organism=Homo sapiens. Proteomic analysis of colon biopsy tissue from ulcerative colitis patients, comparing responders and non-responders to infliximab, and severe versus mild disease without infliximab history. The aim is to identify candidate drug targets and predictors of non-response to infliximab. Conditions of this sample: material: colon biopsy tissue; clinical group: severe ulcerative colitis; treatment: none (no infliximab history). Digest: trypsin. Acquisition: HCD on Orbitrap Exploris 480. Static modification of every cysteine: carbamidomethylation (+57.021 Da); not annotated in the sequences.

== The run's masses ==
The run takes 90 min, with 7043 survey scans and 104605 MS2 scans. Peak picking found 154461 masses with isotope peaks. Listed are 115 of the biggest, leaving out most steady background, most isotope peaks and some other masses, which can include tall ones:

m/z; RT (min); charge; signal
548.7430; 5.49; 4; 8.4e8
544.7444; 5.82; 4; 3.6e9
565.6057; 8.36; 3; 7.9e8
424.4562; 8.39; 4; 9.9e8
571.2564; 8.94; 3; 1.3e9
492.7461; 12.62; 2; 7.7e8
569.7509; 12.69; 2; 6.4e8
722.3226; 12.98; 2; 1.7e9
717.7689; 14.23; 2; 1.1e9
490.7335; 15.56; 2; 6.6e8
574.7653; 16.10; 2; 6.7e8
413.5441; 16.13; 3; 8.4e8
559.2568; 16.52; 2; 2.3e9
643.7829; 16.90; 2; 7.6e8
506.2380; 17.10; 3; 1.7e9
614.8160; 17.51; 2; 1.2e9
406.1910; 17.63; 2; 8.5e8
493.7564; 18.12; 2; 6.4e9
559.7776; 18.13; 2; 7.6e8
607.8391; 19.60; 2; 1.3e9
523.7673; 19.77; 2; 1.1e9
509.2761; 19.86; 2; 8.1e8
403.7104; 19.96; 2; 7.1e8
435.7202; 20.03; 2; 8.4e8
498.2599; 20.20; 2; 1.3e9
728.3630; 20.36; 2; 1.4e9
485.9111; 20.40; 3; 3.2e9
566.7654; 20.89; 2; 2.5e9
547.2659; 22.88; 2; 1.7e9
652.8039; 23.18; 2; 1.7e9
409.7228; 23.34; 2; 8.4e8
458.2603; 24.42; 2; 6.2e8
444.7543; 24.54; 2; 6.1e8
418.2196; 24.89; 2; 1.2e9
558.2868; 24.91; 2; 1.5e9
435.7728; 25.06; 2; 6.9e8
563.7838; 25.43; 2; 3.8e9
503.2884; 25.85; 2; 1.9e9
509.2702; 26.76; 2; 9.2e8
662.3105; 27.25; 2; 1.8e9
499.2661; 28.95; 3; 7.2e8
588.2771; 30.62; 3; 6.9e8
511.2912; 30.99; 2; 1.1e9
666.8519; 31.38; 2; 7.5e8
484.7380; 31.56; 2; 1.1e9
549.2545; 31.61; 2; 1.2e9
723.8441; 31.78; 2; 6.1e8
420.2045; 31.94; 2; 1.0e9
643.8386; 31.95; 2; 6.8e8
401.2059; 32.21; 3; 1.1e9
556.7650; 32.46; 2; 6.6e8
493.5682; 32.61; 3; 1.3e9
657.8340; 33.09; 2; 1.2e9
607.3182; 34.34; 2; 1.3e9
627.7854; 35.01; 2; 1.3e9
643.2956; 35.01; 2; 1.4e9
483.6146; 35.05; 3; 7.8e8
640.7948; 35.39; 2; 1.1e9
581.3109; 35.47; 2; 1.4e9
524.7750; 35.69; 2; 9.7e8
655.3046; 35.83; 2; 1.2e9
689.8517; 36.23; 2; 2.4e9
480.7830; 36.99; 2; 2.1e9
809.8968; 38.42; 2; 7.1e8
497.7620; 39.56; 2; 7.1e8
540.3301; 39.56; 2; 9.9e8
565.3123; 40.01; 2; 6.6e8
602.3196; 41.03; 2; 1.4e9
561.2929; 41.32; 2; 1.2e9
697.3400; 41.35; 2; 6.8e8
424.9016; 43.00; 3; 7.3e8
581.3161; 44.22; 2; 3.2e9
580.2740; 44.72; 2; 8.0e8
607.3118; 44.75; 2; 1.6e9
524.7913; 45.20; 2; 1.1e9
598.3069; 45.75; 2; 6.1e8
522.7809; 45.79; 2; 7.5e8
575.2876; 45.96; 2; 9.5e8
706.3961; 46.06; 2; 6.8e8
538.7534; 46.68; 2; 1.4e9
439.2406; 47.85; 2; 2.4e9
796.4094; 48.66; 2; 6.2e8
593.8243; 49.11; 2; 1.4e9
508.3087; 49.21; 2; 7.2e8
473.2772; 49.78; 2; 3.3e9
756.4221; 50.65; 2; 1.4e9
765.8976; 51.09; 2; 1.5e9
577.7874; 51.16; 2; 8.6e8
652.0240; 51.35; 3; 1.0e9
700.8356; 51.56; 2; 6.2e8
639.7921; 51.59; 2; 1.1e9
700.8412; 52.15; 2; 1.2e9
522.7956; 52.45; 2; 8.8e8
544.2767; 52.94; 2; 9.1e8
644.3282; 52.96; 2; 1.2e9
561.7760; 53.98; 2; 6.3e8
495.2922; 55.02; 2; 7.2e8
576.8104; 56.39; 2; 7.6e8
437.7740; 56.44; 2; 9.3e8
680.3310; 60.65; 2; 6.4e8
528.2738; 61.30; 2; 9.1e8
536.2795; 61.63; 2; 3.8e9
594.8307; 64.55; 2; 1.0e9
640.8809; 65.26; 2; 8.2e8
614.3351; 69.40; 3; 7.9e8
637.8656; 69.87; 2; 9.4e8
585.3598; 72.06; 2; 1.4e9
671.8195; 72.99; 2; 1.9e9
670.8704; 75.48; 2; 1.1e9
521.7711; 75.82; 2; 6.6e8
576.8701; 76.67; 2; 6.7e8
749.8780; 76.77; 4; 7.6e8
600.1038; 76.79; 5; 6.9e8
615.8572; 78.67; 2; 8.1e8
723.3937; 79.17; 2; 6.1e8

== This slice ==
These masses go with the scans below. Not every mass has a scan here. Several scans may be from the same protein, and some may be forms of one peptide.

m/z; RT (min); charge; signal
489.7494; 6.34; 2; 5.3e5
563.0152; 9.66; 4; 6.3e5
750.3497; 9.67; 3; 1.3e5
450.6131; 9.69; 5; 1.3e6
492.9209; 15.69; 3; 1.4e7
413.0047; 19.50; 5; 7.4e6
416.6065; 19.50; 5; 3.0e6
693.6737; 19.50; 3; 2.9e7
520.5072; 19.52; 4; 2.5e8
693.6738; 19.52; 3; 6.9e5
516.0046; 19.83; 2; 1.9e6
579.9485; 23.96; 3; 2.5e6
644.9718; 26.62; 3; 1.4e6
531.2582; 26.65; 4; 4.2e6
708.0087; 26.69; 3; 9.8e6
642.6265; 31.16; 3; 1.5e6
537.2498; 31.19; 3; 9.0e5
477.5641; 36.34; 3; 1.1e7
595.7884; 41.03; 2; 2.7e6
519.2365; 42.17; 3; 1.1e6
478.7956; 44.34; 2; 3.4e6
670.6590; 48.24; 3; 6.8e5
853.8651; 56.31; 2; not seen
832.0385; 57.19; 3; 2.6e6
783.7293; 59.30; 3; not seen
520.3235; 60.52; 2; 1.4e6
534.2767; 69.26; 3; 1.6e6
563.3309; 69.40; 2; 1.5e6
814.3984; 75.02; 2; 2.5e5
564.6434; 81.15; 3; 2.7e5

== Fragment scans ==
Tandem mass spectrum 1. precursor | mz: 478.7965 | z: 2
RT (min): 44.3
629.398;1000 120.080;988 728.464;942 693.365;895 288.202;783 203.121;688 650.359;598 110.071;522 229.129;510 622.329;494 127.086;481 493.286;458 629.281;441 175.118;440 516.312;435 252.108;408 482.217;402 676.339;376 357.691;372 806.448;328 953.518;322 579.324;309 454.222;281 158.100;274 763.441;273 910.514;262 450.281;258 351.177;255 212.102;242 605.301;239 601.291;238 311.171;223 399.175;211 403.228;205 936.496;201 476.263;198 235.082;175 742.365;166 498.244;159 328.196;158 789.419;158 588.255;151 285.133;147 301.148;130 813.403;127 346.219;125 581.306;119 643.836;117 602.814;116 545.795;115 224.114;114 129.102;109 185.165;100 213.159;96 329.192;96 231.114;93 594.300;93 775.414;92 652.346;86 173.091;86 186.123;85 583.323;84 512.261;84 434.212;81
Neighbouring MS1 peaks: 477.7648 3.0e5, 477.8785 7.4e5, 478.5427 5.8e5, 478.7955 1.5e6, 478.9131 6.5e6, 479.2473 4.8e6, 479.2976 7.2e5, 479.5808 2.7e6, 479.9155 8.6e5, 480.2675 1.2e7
Peak identities:
175.118	y1 +R
288.202	y2 +I
403.228	y3 +D
516.312	y4 +I
629.398	y5 +L
728.464	y6 +V
450.281	y7^2 +K(carb)
229.129	b2 +GK(carb)
328.196	b3 +V
212.102	b2-NH3
311.171	b3-NH3
Putative peptide: GK(carb)VLIDIR, fair, 80% or (carb)-GKVLIDIR, speculative, 5%
From: Activated RNA polymerase II transcriptional coactivator p15 (SUB1, P53999)

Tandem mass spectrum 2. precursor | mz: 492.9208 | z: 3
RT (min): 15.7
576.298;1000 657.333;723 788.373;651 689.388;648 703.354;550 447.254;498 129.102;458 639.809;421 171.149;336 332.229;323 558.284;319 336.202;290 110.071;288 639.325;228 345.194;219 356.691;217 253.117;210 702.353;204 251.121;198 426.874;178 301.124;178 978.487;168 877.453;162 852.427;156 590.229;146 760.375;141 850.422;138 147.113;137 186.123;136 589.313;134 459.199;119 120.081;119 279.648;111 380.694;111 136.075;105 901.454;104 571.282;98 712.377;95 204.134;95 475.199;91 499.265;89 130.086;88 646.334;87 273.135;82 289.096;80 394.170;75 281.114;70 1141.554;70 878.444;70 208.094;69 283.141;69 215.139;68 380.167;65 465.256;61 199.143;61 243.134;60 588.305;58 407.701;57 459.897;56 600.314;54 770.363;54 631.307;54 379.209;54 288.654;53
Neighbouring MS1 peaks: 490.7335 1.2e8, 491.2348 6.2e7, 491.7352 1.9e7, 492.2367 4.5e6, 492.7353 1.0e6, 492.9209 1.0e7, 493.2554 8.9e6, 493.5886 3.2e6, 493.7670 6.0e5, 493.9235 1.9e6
Peak identities:
147.113	y1 +K
332.229	y3 +GK
447.254	y4 +D
576.298	y5 +E
288.654	y5^2
689.388	y6 +L
345.194	y6^2
978.487	y9 +TGM
1141.554	y10 +Y
571.282	y10^2
639.809	y11^2 +H
426.874	y11^3
459.897	y12^3 +V
199.143	b2 +VV
336.202	b3 +H
499.265	b4 +Y
600.314	b5 +T
657.333	b6 +G
788.373	b7 +M
901.454	b8 +L
129.102	y1-H2O
130.086	y1-NH3
558.284	y5-H2O
279.648	y5-H2O^2
639.325	b6-H2O
770.363	b7-H2O
171.149	a2
760.375	a7
186.123	GK internal
215.139	LE-CO internal
243.134	LE internal
459.199	HYTG internal
110.071	imm H
136.075	imm Y
Putative peptide: VVHYTGMLEDGKK, firm, 98%
From: Peptidyl-prolyl cis-trans isomerase FKBP1A (FKBP1A, P62942)

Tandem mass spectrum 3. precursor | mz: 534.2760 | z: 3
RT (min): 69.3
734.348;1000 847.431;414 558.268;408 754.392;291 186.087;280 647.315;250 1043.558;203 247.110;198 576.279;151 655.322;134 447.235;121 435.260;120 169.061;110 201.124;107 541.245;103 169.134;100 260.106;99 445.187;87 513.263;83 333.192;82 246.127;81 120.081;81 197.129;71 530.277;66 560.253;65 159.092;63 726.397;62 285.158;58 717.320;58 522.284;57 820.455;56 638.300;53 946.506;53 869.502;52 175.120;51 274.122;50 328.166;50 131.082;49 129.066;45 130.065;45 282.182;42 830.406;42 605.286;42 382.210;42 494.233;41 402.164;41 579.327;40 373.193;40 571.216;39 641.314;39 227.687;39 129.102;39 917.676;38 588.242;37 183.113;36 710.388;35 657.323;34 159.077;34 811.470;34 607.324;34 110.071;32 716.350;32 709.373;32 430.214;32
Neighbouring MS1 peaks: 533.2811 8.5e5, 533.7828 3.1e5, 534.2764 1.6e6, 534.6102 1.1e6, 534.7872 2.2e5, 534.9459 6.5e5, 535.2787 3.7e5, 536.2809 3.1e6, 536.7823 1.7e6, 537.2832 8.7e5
Peak identities:
333.192	y2 +WK
447.235	y3 +N
576.279	y4 +E
647.315	y5 +A
734.348	y6 +S
847.431	y7 +I
946.506	y8 +V
1043.558	y9 +P
522.284	y9^2
186.087	b2 +GQ
285.158	b3 +V
445.187	b4 +C
558.268	b5 +L
655.322	b6 +P
754.392	b7 +V
129.102	y1-H2O
717.320	y6-NH3
830.406	y7-NH3
169.061	b2-NH3
541.245	b5-NH3
638.300	b6-NH3
530.277	a5
726.397	a7
131.082	SA-CO internal
159.077	SA internal
169.134	PV-CO internal
183.113	IS-H2O internal
197.129	PV internal
201.124	IS internal
246.127	CL-CO internal
260.106	VC internal
274.122	CL internal
373.193	VCL internal
402.164	SAEN internal
159.092	imm W
Putative peptide: GQVCLPVISAENWK, firm, 99%
From: Ubiquitin-conjugating enzyme E2 L3 (UBE2L3, P68036) (or a close relative)

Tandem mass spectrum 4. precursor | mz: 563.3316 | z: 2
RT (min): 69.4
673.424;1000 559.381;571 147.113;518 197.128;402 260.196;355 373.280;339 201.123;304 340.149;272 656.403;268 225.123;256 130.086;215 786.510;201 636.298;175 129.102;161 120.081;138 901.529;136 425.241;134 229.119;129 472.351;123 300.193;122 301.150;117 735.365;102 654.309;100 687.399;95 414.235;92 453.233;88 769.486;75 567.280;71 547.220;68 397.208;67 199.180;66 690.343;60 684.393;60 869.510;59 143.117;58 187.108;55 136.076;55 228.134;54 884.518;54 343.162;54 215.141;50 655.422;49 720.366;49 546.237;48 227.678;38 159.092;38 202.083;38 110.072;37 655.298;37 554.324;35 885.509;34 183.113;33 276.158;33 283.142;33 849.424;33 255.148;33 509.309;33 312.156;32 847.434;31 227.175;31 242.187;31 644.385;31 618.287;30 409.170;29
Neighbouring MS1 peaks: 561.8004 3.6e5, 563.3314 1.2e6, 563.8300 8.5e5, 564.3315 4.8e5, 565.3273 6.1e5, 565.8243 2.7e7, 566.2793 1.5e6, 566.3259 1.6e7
Peak identities:
147.113	y1 +K
260.196	y2 +L
373.280	y3 +L
472.351	y4 +V
559.381	y5 +S
673.424	y6 +N
786.510	y7 +L
901.529	y8 +D
225.123	b2 +(pyro)-EL
340.149	b3 +D
453.233	b4 +L
567.280	b5 +N
654.309	b6 +S
129.102	y1-H2O
130.086	y1-NH3
242.187	y2-H2O
656.403	y6-NH3
769.486	y7-NH3
636.298	b6-H2O
735.365	b7-H2O
197.128	a2
312.156	a3
425.241	a4
554.324	p-H2O^2
187.108	SV internal
199.180	LL-CO internal
201.123	LD-CO internal
202.083	NS internal
227.175	LL internal
228.134	LN internal
229.119	LD internal
283.142	NSV-H2O internal
300.193	SVL internal
301.150	NSV internal
343.162	DLN internal
414.235	LNSV internal
Putative peptide: (pyro)-ELDLNSVLLK, fair, 75% or something else, speculative, 25%
From: Ribonuclease T2 (RNASET2, O00584), if the peptide is right

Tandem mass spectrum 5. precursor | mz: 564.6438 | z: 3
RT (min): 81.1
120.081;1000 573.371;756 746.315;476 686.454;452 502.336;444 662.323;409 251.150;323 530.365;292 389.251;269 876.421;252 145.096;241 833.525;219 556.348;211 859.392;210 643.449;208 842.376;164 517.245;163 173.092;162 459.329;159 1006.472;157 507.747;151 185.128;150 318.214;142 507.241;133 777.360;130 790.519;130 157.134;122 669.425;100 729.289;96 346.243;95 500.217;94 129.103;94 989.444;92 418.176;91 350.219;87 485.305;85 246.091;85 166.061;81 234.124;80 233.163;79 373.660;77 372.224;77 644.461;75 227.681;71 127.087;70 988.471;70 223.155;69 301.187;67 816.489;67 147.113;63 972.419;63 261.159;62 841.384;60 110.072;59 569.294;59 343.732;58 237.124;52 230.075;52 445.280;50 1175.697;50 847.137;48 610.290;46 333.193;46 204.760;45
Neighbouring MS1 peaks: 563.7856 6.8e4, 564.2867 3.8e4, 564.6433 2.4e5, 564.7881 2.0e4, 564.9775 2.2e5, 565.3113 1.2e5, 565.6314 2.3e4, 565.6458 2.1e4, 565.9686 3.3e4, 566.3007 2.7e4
Peak identities:
147.113	y1 +K
318.214	y2 +K(carb)
389.251	y3 +A
502.336	y4 +I
573.371	y5 +A
686.454	y6 +L
343.732	y6^2
833.525	y7 +F
173.092	b2 +TA
418.176	b4 +MN
517.245	b5 +V
746.315	b7 +ND
859.392	b8 +L
1006.472	b9 +F
129.103	y1-H2O
301.187	y2-NH3
372.224	y3-NH3
485.305	y4-NH3
556.348	y5-NH3
669.425	y6-NH3
500.217	b5-NH3
729.289	b7-NH3
841.384	b8-H2O
842.376	b8-NH3
989.444	b9-NH3
145.096	a2
157.134	LA-CO internal
185.128	LA internal
233.163	LF-CO internal
246.091	MN internal
261.159	LF internal
445.280	LFLA internal
120.081	imm F
Putative peptide: TAMNVNDLFLAIAK(carb)K, good, 90%
From: Ras-related protein Rab-5B (RAB5B, P61020)

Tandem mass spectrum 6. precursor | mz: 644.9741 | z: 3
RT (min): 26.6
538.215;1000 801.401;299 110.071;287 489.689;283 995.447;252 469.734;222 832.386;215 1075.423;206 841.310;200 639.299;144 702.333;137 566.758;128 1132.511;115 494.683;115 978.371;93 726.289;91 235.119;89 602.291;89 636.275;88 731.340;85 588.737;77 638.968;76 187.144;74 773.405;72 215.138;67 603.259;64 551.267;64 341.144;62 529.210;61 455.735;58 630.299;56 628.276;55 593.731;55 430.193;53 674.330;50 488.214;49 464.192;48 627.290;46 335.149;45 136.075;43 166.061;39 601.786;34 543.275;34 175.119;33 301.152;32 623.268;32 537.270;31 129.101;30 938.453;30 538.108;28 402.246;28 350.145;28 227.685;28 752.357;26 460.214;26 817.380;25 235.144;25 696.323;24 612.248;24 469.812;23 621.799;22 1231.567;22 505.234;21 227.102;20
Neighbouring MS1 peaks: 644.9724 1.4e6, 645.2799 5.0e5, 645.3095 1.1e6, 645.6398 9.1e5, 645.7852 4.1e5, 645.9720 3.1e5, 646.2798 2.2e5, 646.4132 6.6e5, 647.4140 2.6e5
Peak identities:
301.152	y3 +D(-h2o)GK
430.193	y4 +E
543.275	y5 +L
731.340	y7 +GM
832.386	y8 +T
995.447	y9 +Y
1132.511	y10 +H
566.758	y10^2
1231.567	y11 +V
603.259	b5
702.333	b6 +V
801.401	b7 +V
938.453	b8 +H
469.734	b8^2
551.267	b9^2 +Y
601.786	b10^2 +T
630.299	b11^2 +G
752.357	b13^2 +ML
129.101	y1-H2O
621.799	b11-NH3^2
773.405	a7
638.968	p-H2O^3
639.299	p-NH3^3
110.071	imm H
136.075	imm Y
Putative peptide: RGQTCVVHYTGMLED(-h2o)GK, fair, 75% or RGQTCVVHYTGMLE(-h2o)DGK, speculative, 15%
From: Peptidyl-prolyl cis-trans isomerase FKBP1A (FKBP1A, P62942)

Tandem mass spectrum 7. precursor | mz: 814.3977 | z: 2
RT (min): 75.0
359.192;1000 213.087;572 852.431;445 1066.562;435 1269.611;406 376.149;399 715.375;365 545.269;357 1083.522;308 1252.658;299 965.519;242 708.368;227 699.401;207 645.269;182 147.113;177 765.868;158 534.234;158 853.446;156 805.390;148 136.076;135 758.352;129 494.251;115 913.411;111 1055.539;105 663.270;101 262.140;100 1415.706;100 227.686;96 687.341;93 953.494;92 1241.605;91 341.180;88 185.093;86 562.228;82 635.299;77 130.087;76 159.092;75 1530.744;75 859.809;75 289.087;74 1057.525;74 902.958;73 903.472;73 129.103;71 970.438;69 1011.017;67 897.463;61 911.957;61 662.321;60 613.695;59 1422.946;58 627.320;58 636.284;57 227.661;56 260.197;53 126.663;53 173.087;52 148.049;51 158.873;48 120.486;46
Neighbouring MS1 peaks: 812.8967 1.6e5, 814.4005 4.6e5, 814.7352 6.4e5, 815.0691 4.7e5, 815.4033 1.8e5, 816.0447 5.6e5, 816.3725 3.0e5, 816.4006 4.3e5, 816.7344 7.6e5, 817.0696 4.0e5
Peak identities:
147.113	y1 +K
262.140	y2 +D
359.192	y3 +P
545.269	y4 +W
715.375	y6 +GL
852.431	y7 +H
965.519	y8 +I
1066.562	y9 +T
1252.658	y10 +W
1415.706	y11 +Y
708.368	y11^2
1530.744	y12 +D
765.868	y12^2
213.087	b2 +PD
376.149	b3 +Y
562.228	b4 +W
663.270	b5 +T
913.411	b7 +IH
970.438	b8 +G
1083.522	b9 +L
1269.611	b10 +W
635.299	b10^2
129.103	y1-H2O
130.087	y1-NH3
341.180	y3-H2O
645.269	b5-H2O
758.352	b6-H2O
185.093	a2
534.234	a4
1241.605	a10
805.390	p-H2O^2
494.251	HGLW internal
136.076	imm Y
159.092	imm W
Putative peptide: PDYWTIHGLWPDK, firm, 99%
From: Ribonuclease T2 (RNASET2, O00584)

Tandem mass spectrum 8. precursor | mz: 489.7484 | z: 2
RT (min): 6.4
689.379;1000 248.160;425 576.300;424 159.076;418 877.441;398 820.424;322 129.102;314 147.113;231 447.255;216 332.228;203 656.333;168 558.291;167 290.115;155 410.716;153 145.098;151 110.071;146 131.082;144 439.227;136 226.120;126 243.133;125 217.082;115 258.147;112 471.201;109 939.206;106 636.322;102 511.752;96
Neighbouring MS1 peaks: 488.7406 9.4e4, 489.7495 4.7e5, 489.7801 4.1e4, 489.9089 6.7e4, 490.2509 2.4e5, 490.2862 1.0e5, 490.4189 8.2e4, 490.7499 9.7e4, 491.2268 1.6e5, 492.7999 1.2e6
Relative to scan 2, the neutral mass is about 498.26 Da lighter. Recurring here: scan 2's y1, y3, y4, y5 and y6. Shifted by that mass: that scan's b6 to 159.076 (b2 here), b7 to 290.115 (b3 here).
Peak identities:
147.113	y1 +K
332.228	y3 +GK
447.255	y4 +D
576.300	y5 +E
689.379	y6 +L
820.424	y7 +M
410.716	y7^2
877.441	y8 +G
439.227	y8^2
159.076	b2 +TG
290.115	b3 +M
129.102	y1-H2O
558.291	y5-H2O
131.082	a2
243.133	LE internal
Putative peptide: TGMLEDGKK, firm, 99%
From: Peptidyl-prolyl cis-trans isomerase FKBP1A (FKBP1A, P62942) (or a close relative)

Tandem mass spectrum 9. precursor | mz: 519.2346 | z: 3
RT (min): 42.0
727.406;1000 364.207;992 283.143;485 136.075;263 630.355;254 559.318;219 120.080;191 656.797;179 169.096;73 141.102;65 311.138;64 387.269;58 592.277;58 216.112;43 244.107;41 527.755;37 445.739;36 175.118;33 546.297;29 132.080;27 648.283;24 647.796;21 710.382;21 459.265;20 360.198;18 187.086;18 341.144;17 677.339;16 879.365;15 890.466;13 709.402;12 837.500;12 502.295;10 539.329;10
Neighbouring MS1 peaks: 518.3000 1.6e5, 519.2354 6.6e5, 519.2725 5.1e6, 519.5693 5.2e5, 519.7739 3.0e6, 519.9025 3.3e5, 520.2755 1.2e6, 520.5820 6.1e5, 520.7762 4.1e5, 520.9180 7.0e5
Peak identities:
175.118	y1 +R
360.198	y3 +GQ
459.265	y4 +V
546.297	y5 +S
677.339	y6 +M
592.277	y11^2
656.797	y12^2 +E
244.107	b2 +GW
879.365	b8
647.796	y12-H2O^2
648.283	y12-NH3^2
216.112	a2
Putative peptide: GWEEGVAQMSVGQR plus a sodium ion in place of a proton (+21.982 Da), site not determined, tentative, 40% or something else, tentative, 60%
From: Peptidyl-prolyl cis-trans isomerase FKBP1A (FKBP1A, P62942), if the peptide is right

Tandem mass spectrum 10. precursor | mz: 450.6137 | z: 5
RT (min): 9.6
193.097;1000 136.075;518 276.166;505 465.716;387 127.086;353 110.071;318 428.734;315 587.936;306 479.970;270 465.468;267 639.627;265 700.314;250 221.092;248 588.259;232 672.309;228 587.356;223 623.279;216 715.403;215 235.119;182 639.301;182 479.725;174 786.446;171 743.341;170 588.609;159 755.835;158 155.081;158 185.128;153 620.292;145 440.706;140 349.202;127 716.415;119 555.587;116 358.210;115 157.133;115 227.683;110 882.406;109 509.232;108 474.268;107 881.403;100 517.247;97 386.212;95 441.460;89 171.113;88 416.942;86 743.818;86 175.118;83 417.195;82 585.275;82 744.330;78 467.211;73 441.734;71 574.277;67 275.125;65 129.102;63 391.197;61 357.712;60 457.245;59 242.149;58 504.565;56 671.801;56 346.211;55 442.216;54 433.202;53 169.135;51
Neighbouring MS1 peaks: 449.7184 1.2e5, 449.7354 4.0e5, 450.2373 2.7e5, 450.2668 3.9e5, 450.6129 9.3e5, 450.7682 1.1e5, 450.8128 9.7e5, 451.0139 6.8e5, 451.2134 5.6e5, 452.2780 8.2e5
Peak identities:
175.118	y1 +R
276.166	y2 +T
585.275	y5 +GHD
672.309	y6 +S
743.341	y7 +A
440.706	y8^2 +H
509.232	y9^2 +H
623.279	y11^2 +PM
671.801	y12^2 +P
700.314	y13^2 +G
467.211	y13^3
881.403	y16^2 +PHQ
587.936	y16^3
639.301	y18^3 +GP
221.092	b2 +GY
391.197	b4 +LG
555.587	b16^3
620.292	b18^3 +GH
755.835	y14-NH3^2
417.195	b8-NH3^2
193.097	a2
127.086	GP-CO internal
155.081	GP internal
171.113	LG internal
235.119	PH internal
275.125	HH internal
517.247	PPHQG internal
110.071	imm H
136.075	imm Y
Putative peptide: GYLGPPHQGPPMHHASGHDTR, firm, 99%
From: Cleavage stimulation factor subunit 2 tau variant (CSTF2T, Q9H0L4)

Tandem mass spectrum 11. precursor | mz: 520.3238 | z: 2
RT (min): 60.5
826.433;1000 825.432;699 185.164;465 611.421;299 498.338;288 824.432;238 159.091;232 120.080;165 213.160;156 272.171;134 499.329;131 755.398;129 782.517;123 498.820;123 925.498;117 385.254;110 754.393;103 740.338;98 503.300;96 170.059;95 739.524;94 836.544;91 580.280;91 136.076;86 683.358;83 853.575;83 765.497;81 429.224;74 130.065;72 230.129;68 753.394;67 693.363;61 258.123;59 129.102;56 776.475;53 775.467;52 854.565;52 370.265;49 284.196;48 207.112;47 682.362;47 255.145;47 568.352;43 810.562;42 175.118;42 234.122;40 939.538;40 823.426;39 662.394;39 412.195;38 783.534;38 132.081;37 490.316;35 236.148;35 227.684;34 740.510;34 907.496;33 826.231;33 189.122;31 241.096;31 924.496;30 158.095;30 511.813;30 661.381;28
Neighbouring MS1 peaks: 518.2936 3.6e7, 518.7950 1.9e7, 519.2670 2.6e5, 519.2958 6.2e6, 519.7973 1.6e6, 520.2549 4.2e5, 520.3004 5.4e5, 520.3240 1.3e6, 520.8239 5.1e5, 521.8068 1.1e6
Peak identities:
175.118	y1 +R
272.171	y2 +P
385.254	y3 +L
498.338	y4 +I
611.421	y5 +I
782.517	y6 +K(carb)
258.123	b2 +WA
429.224	b3 +K(carb)
158.095	y1-NH3
255.145	y2-NH3
765.497	y6-NH3
836.544	y7-NH3
412.195	b3-NH3
230.129	a2
511.813	p-NH3^2
159.091	imm W
Putative peptide: WAK(carb)IILPR, good, 90%
From: Isoamyl acetate-hydrolyzing esterase 1 homolog (IAH1, Q2TAA2)

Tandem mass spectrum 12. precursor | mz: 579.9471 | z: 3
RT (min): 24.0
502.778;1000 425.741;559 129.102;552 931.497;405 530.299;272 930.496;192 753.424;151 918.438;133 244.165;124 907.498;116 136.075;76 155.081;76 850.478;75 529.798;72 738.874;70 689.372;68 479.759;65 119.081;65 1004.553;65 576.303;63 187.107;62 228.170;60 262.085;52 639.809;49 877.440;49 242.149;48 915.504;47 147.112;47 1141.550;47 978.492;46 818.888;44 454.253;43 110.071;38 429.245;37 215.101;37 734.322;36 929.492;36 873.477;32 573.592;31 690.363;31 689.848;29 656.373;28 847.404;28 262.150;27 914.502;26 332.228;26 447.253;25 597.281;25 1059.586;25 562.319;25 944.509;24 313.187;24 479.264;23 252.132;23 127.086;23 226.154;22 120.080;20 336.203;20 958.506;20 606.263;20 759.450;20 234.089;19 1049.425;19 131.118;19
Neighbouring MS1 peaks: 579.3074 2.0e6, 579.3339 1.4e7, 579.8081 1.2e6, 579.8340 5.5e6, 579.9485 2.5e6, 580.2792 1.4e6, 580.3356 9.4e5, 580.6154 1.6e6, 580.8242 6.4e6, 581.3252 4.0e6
Compared with scan 2, the neutral mass is about 261.08 Da heavier. Shared peaks include that scan's y1, y3, y4, y5, y6, y9, y10 and y11^2. Shifted by that mass: that scan's b3 to 597.281 (b5 here).
Peak identities:
147.112	y1 +K
332.228	y3 +GK
447.253	y4 +D
576.303	y5 +E
689.372	y6 +L
877.440	y8 +GM
978.492	y9 +T
1141.550	y10 +Y
639.809	y11^2 +H
738.874	y13^2 +VV
818.888	y14^2 +C
262.085	b2 +TC
597.281	b5 +VVH
129.102	y1-H2O
429.245	y4-H2O
234.089	a2
110.071	imm H
136.075	imm Y
Putative peptide: TCVVHYTGMLEDGKK, good, 90%
From: Peptidyl-prolyl cis-trans isomerase FKBP1A (FKBP1A, P62942)

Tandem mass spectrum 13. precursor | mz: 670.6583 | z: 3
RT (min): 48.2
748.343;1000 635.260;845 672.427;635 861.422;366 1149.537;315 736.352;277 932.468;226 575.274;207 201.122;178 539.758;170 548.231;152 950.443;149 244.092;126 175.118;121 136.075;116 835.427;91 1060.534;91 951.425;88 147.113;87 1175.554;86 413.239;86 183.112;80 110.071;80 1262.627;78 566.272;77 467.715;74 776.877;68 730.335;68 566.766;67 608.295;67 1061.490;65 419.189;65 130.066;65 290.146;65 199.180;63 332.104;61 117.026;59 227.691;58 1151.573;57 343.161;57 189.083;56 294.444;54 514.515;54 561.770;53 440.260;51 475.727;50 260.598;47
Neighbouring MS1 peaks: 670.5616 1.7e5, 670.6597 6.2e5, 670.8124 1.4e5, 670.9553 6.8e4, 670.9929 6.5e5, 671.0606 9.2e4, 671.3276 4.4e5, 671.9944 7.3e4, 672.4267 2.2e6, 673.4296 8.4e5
Peak identities:
175.118	y1 +R
290.146	y2 +D
419.189	y3 +E
548.231	y4 +E
635.260	y5 +S
748.343	y6 +L
861.422	y7 +I
932.468	y8 +A
1060.534	y9 +Q
1175.554	y10 +D
608.295	b5
736.352	b6 +Q
835.427	b7 +V
950.443	b8 +D
475.727	b8^2
539.758	b9^2 +Q
1149.537	b10 +A
575.274	b10^2
1262.627	b11 +I
730.335	y6-H2O
1061.490	b9-NH3
566.272	b10-H2O^2
566.766	b10-NH3^2
183.112	LS-H2O internal
201.122	LS internal
244.092	DQ internal
343.161	QVD internal
110.071	imm H
Putative peptide: LHNGWQVDQAILSEEDR, firm, 99%
From: Thioredoxin-like protein 4A (TXNL4A, P83876)

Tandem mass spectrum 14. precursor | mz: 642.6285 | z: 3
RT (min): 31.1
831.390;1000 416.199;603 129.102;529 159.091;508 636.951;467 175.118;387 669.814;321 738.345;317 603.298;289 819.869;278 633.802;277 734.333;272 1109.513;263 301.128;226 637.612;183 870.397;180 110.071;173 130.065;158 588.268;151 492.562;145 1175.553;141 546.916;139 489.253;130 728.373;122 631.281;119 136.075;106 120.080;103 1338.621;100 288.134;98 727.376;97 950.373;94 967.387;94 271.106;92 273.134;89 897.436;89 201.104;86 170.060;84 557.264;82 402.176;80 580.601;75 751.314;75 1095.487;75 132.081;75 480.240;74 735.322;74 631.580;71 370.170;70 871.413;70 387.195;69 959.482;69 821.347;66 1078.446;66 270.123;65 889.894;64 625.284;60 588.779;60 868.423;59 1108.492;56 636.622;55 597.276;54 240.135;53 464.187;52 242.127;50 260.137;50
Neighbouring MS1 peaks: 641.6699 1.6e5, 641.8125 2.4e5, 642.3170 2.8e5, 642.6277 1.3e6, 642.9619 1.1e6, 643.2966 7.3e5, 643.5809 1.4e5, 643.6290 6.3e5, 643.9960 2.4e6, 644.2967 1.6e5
Peak identities:
175.118	y1 +R
489.253	y3 +WQ
603.298	y4 +N
734.333	y5 +M
831.390	y6 +P
416.199	y6^2
959.482	y7 +K
480.240	y7^2
1175.553	y9 +SE
1338.621	y10 +Y
669.814	y10^2
738.345	y11^2 +H
492.562	y11^3
819.869	y12^2 +Y
546.916	y12^3
870.397	y13^2 +T
580.601	y13^3
288.134	b2 +WT
751.314	b5 +YHY
967.387	b7 +SE
1095.487	b8 +K
270.123	b2-H2O
1078.446	b8-NH3
260.137	a2
636.622	p-H2O^3
636.951	p-NH3^3
273.134	YH-CO internal
301.128	YH internal
402.176	TYH internal
464.187	YHY internal
110.071	imm H
136.075	imm Y
159.091	imm W
Putative peptide: WTYHYSEKPMNWQR, firm, 99%
From: L-selectin (SELL, P14151)

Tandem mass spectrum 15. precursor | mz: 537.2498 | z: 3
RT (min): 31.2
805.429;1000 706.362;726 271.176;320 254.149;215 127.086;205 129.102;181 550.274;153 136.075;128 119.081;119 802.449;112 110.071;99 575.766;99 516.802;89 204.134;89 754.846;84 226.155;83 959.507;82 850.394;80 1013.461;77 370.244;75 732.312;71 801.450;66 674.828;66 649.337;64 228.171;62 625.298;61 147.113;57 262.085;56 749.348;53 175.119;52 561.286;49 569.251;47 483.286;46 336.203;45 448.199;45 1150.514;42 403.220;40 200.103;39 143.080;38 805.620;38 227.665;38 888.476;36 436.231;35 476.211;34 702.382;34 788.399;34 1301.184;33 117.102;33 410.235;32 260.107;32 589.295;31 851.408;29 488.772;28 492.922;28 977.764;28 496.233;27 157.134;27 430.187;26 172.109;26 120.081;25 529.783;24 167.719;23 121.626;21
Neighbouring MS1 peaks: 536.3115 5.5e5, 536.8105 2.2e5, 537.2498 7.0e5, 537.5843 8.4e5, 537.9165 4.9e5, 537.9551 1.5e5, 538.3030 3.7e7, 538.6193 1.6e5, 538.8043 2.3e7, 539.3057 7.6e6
Compared with scan 12, the neutral mass is about 128.09 Da lighter. Recurring here: scan 12's b2 and y1. Shifted by that mass: scan 12's y3 to 204.134 (y2 here), y5 to 448.199 (y4 here), y6 to 561.286 (y5 here), y8 to 749.348 (y7 here), y9 to 850.394 (y8 here).
Peak identities:
147.113	y1 +K
204.134	y2 +G
448.199	y4 +ED
561.286	y5 +L
749.348	y7 +GM
850.394	y8 +T
1013.461	y9 +Y
1150.514	y10 +H
575.766	y10^2
625.298	y11^2 +V
674.828	y12^2 +V
754.846	y13^2 +C
262.085	b2 +TC
732.312	b13^2
129.102	y1-H2O
430.187	y4-H2O
336.203	VVH internal
496.233	CVVH internal
110.071	imm H
136.075	imm Y
Putative peptide: TCVVHYTGMLEDGK, firm, 99%
From: Peptidyl-prolyl cis-trans isomerase FKBP1A (FKBP1A, P62942)

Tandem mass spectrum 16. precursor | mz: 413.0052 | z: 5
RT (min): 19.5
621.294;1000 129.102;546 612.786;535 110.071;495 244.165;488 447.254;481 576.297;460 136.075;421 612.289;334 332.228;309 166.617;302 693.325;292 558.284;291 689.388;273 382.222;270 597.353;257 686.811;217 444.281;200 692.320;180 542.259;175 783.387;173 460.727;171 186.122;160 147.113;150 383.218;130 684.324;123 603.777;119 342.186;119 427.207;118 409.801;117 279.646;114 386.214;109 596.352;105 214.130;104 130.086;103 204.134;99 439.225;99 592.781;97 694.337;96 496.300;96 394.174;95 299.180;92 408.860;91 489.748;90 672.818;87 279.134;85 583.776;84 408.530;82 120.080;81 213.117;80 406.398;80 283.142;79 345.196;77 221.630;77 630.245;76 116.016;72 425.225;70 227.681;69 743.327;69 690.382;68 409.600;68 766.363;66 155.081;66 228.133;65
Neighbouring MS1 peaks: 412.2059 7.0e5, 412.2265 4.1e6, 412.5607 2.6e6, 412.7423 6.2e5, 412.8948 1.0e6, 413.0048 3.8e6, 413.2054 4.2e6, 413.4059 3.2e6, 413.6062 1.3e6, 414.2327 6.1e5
Against scan 12, the neutral mass is about 323.17 Da heavier. The peaks in common include scan 12's y1, y3, y4, y5 and y6.
Peak identities:
147.113	y1 +K
332.228	y3 +GK
166.617	y3^2
447.254	y4 +D
576.297	y5 +E
689.388	y6 +L
345.196	y6^2
439.225	y8^2 +GM
489.748	y9^2 +T
214.130	b2 +RG
342.186	b3 +Q
425.225	b4 +T(-h2o)
213.117	b4^2
684.324	b6 +CV
783.387	b7 +V
460.727	b8^2 +H
542.259	b9^2 +Y
592.781	b10^2 +T
621.294	b11^2 +G
686.811	b12^2 +M
129.102	y1-H2O
130.086	y1-NH3
558.284	y5-H2O
279.646	y5-H2O^2
766.363	b7-NH3
583.776	b10-H2O^2
612.289	b11-H2O^2
612.786	b11-NH3^2
409.600	p-NH3^5
186.122	GK internal
110.071	imm H
136.075	imm Y
409.801	p-NH3^5 isotope
Putative peptide: RGQT(-h2o)CVVHYTGMLEDGKK, good, 90%
From: Peptidyl-prolyl cis-trans isomerase FKBP1A (FKBP1A, P62942)

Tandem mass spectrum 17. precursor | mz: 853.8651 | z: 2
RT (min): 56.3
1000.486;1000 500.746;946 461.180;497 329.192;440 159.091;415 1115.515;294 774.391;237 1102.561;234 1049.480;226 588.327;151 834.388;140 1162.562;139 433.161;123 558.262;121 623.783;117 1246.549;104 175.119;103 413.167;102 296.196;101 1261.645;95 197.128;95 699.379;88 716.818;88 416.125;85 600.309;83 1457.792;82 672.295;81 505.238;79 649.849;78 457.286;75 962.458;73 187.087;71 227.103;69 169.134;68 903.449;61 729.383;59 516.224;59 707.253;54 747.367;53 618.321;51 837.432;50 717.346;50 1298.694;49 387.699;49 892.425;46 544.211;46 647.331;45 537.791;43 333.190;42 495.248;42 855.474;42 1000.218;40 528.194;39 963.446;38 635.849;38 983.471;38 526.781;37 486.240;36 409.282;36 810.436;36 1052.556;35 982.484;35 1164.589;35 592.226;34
Peak identities:
175.119	y1 +R
329.192	y3 +PG
457.286	y4 +K
588.327	y5 +M
774.391	y7 +GE
387.699	y7^2
1000.486	y9 +PE
500.746	y9^2
1115.515	y10 +D
558.262	y10^2
1246.549	y11 +M
623.783	y11^2
716.818	y12^2 +W
461.180	b3 +(pyro)-EYW
592.226	b4 +M
707.253	b5 +D
982.484	y9-H2O
983.471	y9-NH3
227.103	PE internal
413.167	PEGE internal
486.240	EMKP internal
159.091	imm W
Putative peptide: (pyro)-EYWMDPEGEMKPGR, fair, 75% or something else, speculative, 25%
From: Activated RNA polymerase II transcriptional coactivator p15 (SUB1, P53999), if the peptide is right

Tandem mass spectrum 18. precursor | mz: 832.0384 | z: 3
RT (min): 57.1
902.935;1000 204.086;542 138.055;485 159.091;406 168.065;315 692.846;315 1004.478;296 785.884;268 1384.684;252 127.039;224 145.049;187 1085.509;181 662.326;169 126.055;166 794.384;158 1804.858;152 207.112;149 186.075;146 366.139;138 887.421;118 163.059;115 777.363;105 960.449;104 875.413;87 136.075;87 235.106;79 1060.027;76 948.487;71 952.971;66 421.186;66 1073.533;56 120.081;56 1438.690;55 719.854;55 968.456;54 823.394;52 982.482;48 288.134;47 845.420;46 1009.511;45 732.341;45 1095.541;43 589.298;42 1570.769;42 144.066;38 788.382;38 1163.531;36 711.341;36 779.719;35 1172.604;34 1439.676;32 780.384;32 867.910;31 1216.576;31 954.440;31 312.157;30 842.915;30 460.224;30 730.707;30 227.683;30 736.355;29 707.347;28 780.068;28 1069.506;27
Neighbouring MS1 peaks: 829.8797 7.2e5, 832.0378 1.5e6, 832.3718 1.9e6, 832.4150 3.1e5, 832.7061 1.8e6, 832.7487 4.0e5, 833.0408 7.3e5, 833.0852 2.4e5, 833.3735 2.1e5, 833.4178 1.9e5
Peak identities:
235.106	b2 +AY
421.186	b3 +W
732.341	b6 +PDV
845.420	b7 +I
982.482	b8 +H
1069.506	b9 +S
1216.576	b10 +F
207.112	a2
138.055	HexNAc fragment
144.066	HexNAc fragment
168.065	HexNAc-2H2O
186.075	HexNAc-H2O
204.086	HexNAc
366.139	HexHexNAc
902.935	Y1^2
1004.478	Y2^2
1085.509	Y3^2
1804.858	Y1
312.157	PDV internal
120.081	imm F
136.075	imm Y
159.091	imm W
Putative peptide: AYWPDVIHSFPN(HexNAc2Hex3)R, good, 90%
From: Ribonuclease T2 (RNASET2, O00584)

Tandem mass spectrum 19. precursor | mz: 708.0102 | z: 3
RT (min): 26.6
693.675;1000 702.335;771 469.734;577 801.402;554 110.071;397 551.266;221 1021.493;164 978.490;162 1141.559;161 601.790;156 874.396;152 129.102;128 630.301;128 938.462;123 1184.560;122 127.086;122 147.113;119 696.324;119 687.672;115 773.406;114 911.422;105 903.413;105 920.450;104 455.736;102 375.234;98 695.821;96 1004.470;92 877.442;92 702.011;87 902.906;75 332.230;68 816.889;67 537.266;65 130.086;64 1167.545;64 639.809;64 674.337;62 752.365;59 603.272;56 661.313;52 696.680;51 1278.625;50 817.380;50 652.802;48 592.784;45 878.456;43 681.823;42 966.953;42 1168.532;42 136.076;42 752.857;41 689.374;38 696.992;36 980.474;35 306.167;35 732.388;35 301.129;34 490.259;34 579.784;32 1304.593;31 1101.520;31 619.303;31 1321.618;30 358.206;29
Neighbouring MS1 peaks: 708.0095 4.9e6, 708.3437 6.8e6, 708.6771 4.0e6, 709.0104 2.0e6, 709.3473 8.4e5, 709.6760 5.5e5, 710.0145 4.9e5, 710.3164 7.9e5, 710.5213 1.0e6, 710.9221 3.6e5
Peak identities:
147.113	y1 +K
375.234	y3 +GK(carb)
490.259	y4 +D
619.303	y5 +E
732.388	y6 +L
920.450	y8 +GM
1021.493	y9 +T
1184.560	y10 +Y
592.784	y10^2
1321.618	y11 +H
661.313	y11^2
603.272	b5
702.335	b6 +V
801.402	b7 +V
938.462	b8 +H
469.734	b8^2
1101.520	b9 +Y
551.266	b9^2
601.790	b10^2 +T
630.301	b11^2 +G
695.821	b12^2 +M
752.365	b13^2 +L
816.889	b14^2 +E
874.396	b15^2 +D
902.906	b16^2 +G
129.102	y1-H2O
130.086	y1-NH3
358.206	y3-NH3
1004.470	y9-NH3
1304.593	y11-NH3
652.802	y11-NH3^2
674.337	a6
773.406	a7
702.011	p-H2O^3
301.129	HY internal
110.071	imm H
136.076	imm Y
696.324	b12^2 isotope
903.413	b16^2 isotope
Putative peptide: RGQTCVVHYTGMLEDGK(carb)K, good, 90%
From: Peptidyl-prolyl cis-trans isomerase FKBP1A (FKBP1A, P62942)

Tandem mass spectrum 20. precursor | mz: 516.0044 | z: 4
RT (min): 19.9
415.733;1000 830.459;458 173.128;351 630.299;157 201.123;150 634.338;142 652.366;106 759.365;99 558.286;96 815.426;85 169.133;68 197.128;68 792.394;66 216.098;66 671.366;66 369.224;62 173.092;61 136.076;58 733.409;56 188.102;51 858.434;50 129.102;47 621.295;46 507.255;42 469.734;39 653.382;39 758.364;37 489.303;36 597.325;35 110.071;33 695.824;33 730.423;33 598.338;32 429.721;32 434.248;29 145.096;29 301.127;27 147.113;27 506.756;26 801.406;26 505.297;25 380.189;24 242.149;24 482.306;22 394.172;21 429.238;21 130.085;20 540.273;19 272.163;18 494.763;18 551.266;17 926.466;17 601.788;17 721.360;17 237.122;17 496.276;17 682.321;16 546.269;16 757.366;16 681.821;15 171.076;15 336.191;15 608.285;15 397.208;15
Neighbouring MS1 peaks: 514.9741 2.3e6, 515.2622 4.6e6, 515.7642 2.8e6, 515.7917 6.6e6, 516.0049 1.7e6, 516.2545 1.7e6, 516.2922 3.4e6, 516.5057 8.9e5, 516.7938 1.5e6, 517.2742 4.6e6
Relative to scan 19, this peptide measures about 61.02 Da lighter. The peaks in common include that scan's b7, b8^2, b9^2, b10^2, b11^2, b12^2 and y1. Shifted by that mass: that scan's y4 to 429.238, y5 to 558.286, y6 to 671.366.
Peak identities:
147.113	y1 +K
429.238	y4 +D(-h2o)GK
558.286	y5 +E
671.366	y6 +L
336.191	y6^2
801.406	b7
469.734	b8^2 +H
551.266	b9^2 +Y
601.788	b10^2 +T
630.299	b11^2 +G
695.824	b12^2 +M
129.102	y1-H2O
130.085	y1-NH3
540.273	y5-H2O
721.360	y13-NH3^2
621.295	b11-H2O^2
110.071	imm H
136.076	imm Y
Putative peptide: RGQTCVVHYTGMLED(-h2o)GKK, fair, 70% or RGQTCVVHYTGMLE(-h2o)DGKK, speculative, 15% or something else, speculative, 15%
From: Peptidyl-prolyl cis-trans isomerase FKBP1A (FKBP1A, P62942)

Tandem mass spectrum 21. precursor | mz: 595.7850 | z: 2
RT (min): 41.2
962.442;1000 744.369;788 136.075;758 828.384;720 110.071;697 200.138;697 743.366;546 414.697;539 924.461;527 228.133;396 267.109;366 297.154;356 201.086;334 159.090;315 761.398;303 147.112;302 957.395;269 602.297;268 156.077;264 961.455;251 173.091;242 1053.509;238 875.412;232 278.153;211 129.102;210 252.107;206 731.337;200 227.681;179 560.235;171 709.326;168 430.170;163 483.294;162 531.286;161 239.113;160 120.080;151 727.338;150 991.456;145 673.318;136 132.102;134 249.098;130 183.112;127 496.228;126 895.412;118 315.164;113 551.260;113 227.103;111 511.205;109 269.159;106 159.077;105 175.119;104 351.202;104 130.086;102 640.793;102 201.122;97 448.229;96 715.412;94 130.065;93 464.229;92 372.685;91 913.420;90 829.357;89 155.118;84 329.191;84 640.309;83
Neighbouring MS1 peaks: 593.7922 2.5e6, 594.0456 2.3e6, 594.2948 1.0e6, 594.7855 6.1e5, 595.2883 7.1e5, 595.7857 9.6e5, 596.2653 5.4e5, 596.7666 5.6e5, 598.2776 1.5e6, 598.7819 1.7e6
Peak identities:
147.112	y1 +K
278.153	y2 +M
464.229	y3 +W
551.260	y4 +S
761.398	y6 +PL
924.461	y7 +Y
1053.509	y8 +E
267.109	b2 +HE
430.170	b3 +Y
640.309	b5 +PL
727.338	b6 +S
913.420	b7 +W
129.102	y1-H2O
130.086	y1-NH3
744.369	y6-NH3
372.685	y6-NH3^2
249.098	b2-H2O
709.326	b6-H2O
895.412	b7-H2O
239.113	a2
110.071	imm H
136.075	imm Y
159.090	imm W
Putative peptide: HEYPLSWMK, firm, 99%
From: NAD-dependent protein deacetylase sirtuin-2 (SIRT2, Q8IXJ6)

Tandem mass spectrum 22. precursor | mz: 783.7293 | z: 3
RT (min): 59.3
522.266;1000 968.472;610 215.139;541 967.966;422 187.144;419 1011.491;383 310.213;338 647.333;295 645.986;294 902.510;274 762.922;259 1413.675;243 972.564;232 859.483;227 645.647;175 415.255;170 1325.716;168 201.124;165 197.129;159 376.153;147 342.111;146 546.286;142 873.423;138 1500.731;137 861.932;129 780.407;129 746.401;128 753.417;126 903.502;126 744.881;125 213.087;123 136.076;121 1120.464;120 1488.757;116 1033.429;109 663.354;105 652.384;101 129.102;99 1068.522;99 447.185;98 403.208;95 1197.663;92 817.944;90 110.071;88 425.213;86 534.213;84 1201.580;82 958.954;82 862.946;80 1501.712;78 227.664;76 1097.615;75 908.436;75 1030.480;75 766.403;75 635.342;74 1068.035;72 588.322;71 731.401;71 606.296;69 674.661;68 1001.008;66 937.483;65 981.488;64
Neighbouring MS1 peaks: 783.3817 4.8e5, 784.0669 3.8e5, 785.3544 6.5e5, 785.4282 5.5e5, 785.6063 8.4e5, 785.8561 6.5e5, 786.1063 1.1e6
Peak identities:
425.213	y4
522.266	y5 +P
635.342	y6 +I
902.510	y9 +PGI
1325.716	y14
663.354	y14^2
1488.757	y15 +Y
744.881	y15^2
780.407	y16^2 +A
861.932	y17^2 +Y
967.966	y19^2 +PD
1011.491	y20^2 +S
674.661	y20^3
1068.035	y21^2 +I
215.139	b2 +LT
415.255	b4 +IS
958.954	y19-H2O^2
197.129	b2-H2O
310.213	b3-H2O
187.144	a2
201.124	IS internal
213.087	PD internal
376.153	PDY internal
403.208	PPHA internal
447.185	PDYA internal
110.071	imm H
136.076	imm Y
968.472	y19^2 isotope
Putative peptide: LTISPDYAYGATGHPGIIPPHAT, firm, 99%
From: Peptidyl-prolyl cis-trans isomerase FKBP1A (FKBP1A, P62942) (or a close relative)

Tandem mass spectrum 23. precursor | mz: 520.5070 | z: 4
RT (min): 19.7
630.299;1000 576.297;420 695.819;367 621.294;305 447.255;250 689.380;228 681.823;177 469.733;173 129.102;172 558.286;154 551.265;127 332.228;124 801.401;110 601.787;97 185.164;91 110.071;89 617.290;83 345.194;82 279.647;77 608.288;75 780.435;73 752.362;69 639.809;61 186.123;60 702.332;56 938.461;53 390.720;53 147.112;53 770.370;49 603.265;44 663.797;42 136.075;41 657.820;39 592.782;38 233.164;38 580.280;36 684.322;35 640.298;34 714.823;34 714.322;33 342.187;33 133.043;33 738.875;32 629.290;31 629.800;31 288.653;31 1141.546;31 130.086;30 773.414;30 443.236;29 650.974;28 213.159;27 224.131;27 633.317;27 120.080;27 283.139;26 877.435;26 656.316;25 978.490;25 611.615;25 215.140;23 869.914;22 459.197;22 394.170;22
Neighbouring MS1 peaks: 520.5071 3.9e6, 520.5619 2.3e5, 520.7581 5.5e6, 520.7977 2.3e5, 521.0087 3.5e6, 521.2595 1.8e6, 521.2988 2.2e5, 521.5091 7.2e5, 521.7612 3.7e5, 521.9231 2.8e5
Relative to scan 16, the neutral mass is about 18.01 Da heavier. Shared peaks include that scan's b3, y1, y3, y4, y5, y6 and y6^2. Shifted by that mass, divided by the ion's charge: that scan's b4 to 443.236, b6 to 702.332, b7 to 801.401, b8^2 to 469.733, b9^2 to 551.265.
Peak identities:
147.112	y1 +K
332.228	y3 +GK
447.255	y4 +D
224.131	y4^2
576.297	y5 +E
288.653	y5^2
689.380	y6 +L
345.194	y6^2
877.435	y8 +GM
978.490	y9 +T
1141.546	y10 +Y
639.809	y11^2 +H
738.875	y13^2 +VV
342.187	b3 +RGQ
443.236	b4 +T
603.265	b5 +C
702.332	b6 +V
801.401	b7 +V
938.461	b8 +H
469.733	b8^2
551.265	b9^2 +Y
601.787	b10^2 +T
630.299	b11^2 +G
695.819	b12^2 +M
752.362	b13^2 +L
129.102	y1-H2O
130.086	y1-NH3
558.286	y5-H2O
279.647	y5-H2O^2
684.322	b6-H2O
592.782	b10-H2O^2
621.294	b11-H2O^2
186.123	GK internal
459.197	HYTG internal
110.071	imm H
133.043	imm C(cam)
136.075	imm Y
Putative peptide: RGQTCVVHYTGMLEDGKK, firm, 99%
From: Peptidyl-prolyl cis-trans isomerase FKBP1A (FKBP1A, P62942)

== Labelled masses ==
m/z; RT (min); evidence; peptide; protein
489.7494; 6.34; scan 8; TGMLEDGKK; FKBP1A (or a close relative)
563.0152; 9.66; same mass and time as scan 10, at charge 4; GYLGPPHQGPPMHHASGHDTR; CSTF2T
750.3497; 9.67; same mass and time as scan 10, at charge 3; GYLGPPHQGPPMHHASGHDTR; CSTF2T
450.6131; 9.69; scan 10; GYLGPPHQGPPMHHASGHDTR; CSTF2T
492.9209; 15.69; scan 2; VVHYTGMLEDGKK; FKBP1A
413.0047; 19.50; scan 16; RGQT(-h2o)CVVHYTGMLEDGKK; FKBP1A
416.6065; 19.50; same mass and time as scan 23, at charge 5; RGQTCVVHYTGMLEDGKK; FKBP1A
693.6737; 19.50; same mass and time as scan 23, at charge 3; RGQTCVVHYTGMLEDGKK; FKBP1A
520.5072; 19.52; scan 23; RGQTCVVHYTGMLEDGKK; FKBP1A
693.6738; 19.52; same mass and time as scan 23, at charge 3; RGQTCVVHYTGMLEDGKK; FKBP1A
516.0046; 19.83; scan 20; RGQTCVVHYTGMLED(-h2o)GKK (site uncertain); FKBP1A
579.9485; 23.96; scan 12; TCVVHYTGMLEDGKK; FKBP1A
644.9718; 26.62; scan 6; RGQTCVVHYTGMLED(-h2o)GK (site uncertain); FKBP1A
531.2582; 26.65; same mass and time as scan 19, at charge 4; RGQTCVVHYTGMLEDGK(carb)K; FKBP1A
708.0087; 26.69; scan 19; RGQTCVVHYTGMLEDGK(carb)K; FKBP1A
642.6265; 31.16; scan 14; WTYHYSEKPMNWQR; SELL
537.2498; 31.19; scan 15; TCVVHYTGMLEDGK; FKBP1A
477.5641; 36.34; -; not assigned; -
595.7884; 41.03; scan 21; HEYPLSWMK; SIRT2
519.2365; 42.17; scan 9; GWEEGVAQMSVGQR and a sodium ion in place of a proton (+21.982 Da), position not fixed by the fragments (only a guess); FKBP1A, if the peptide is right
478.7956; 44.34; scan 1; GK(carb)VLIDIR (site uncertain); SUB1
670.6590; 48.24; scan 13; LHNGWQVDQAILSEEDR; TXNL4A
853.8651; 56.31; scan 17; (pyro)-EYWMDPEGEMKPGR (uncertain); SUB1, if the peptide is right
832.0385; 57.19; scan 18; AYWPDVIHSFPN(HexNAc2Hex3)R; RNASET2
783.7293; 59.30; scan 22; LTISPDYAYGATGHPGIIPPHAT; FKBP1A (or a close relative)
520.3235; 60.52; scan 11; WAK(carb)IILPR; IAH1
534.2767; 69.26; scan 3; GQVCLPVISAENWK; UBE2L3 (or a close relative)
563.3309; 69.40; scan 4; (pyro)-ELDLNSVLLK (uncertain); RNASET2, if the peptide is right
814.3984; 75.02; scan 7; PDYWTIHGLWPDK; RNASET2
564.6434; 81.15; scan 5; TAMNVNDLFLAIAK(carb)K; RAB5B

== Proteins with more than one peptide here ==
- Scans 2, 6, 8, 12, 15, 16, 19, 20, 22 and 23: 7 peptides of Peptidyl-prolyl cis-trans isomerase FKBP1A (FKBP1A, P62942). These scans cover residues 19-36 and 75-97 of its 108 residues. 2 of the peptides could also come from a close relative. Scan 9 may belong here too.
- Scans 7 and 18: 2 peptides of Ribonuclease T2 (RNASET2, O00584). These scans cover residues 59-71 and 95-107 of its 256 residues. Scan 4 may belong here too.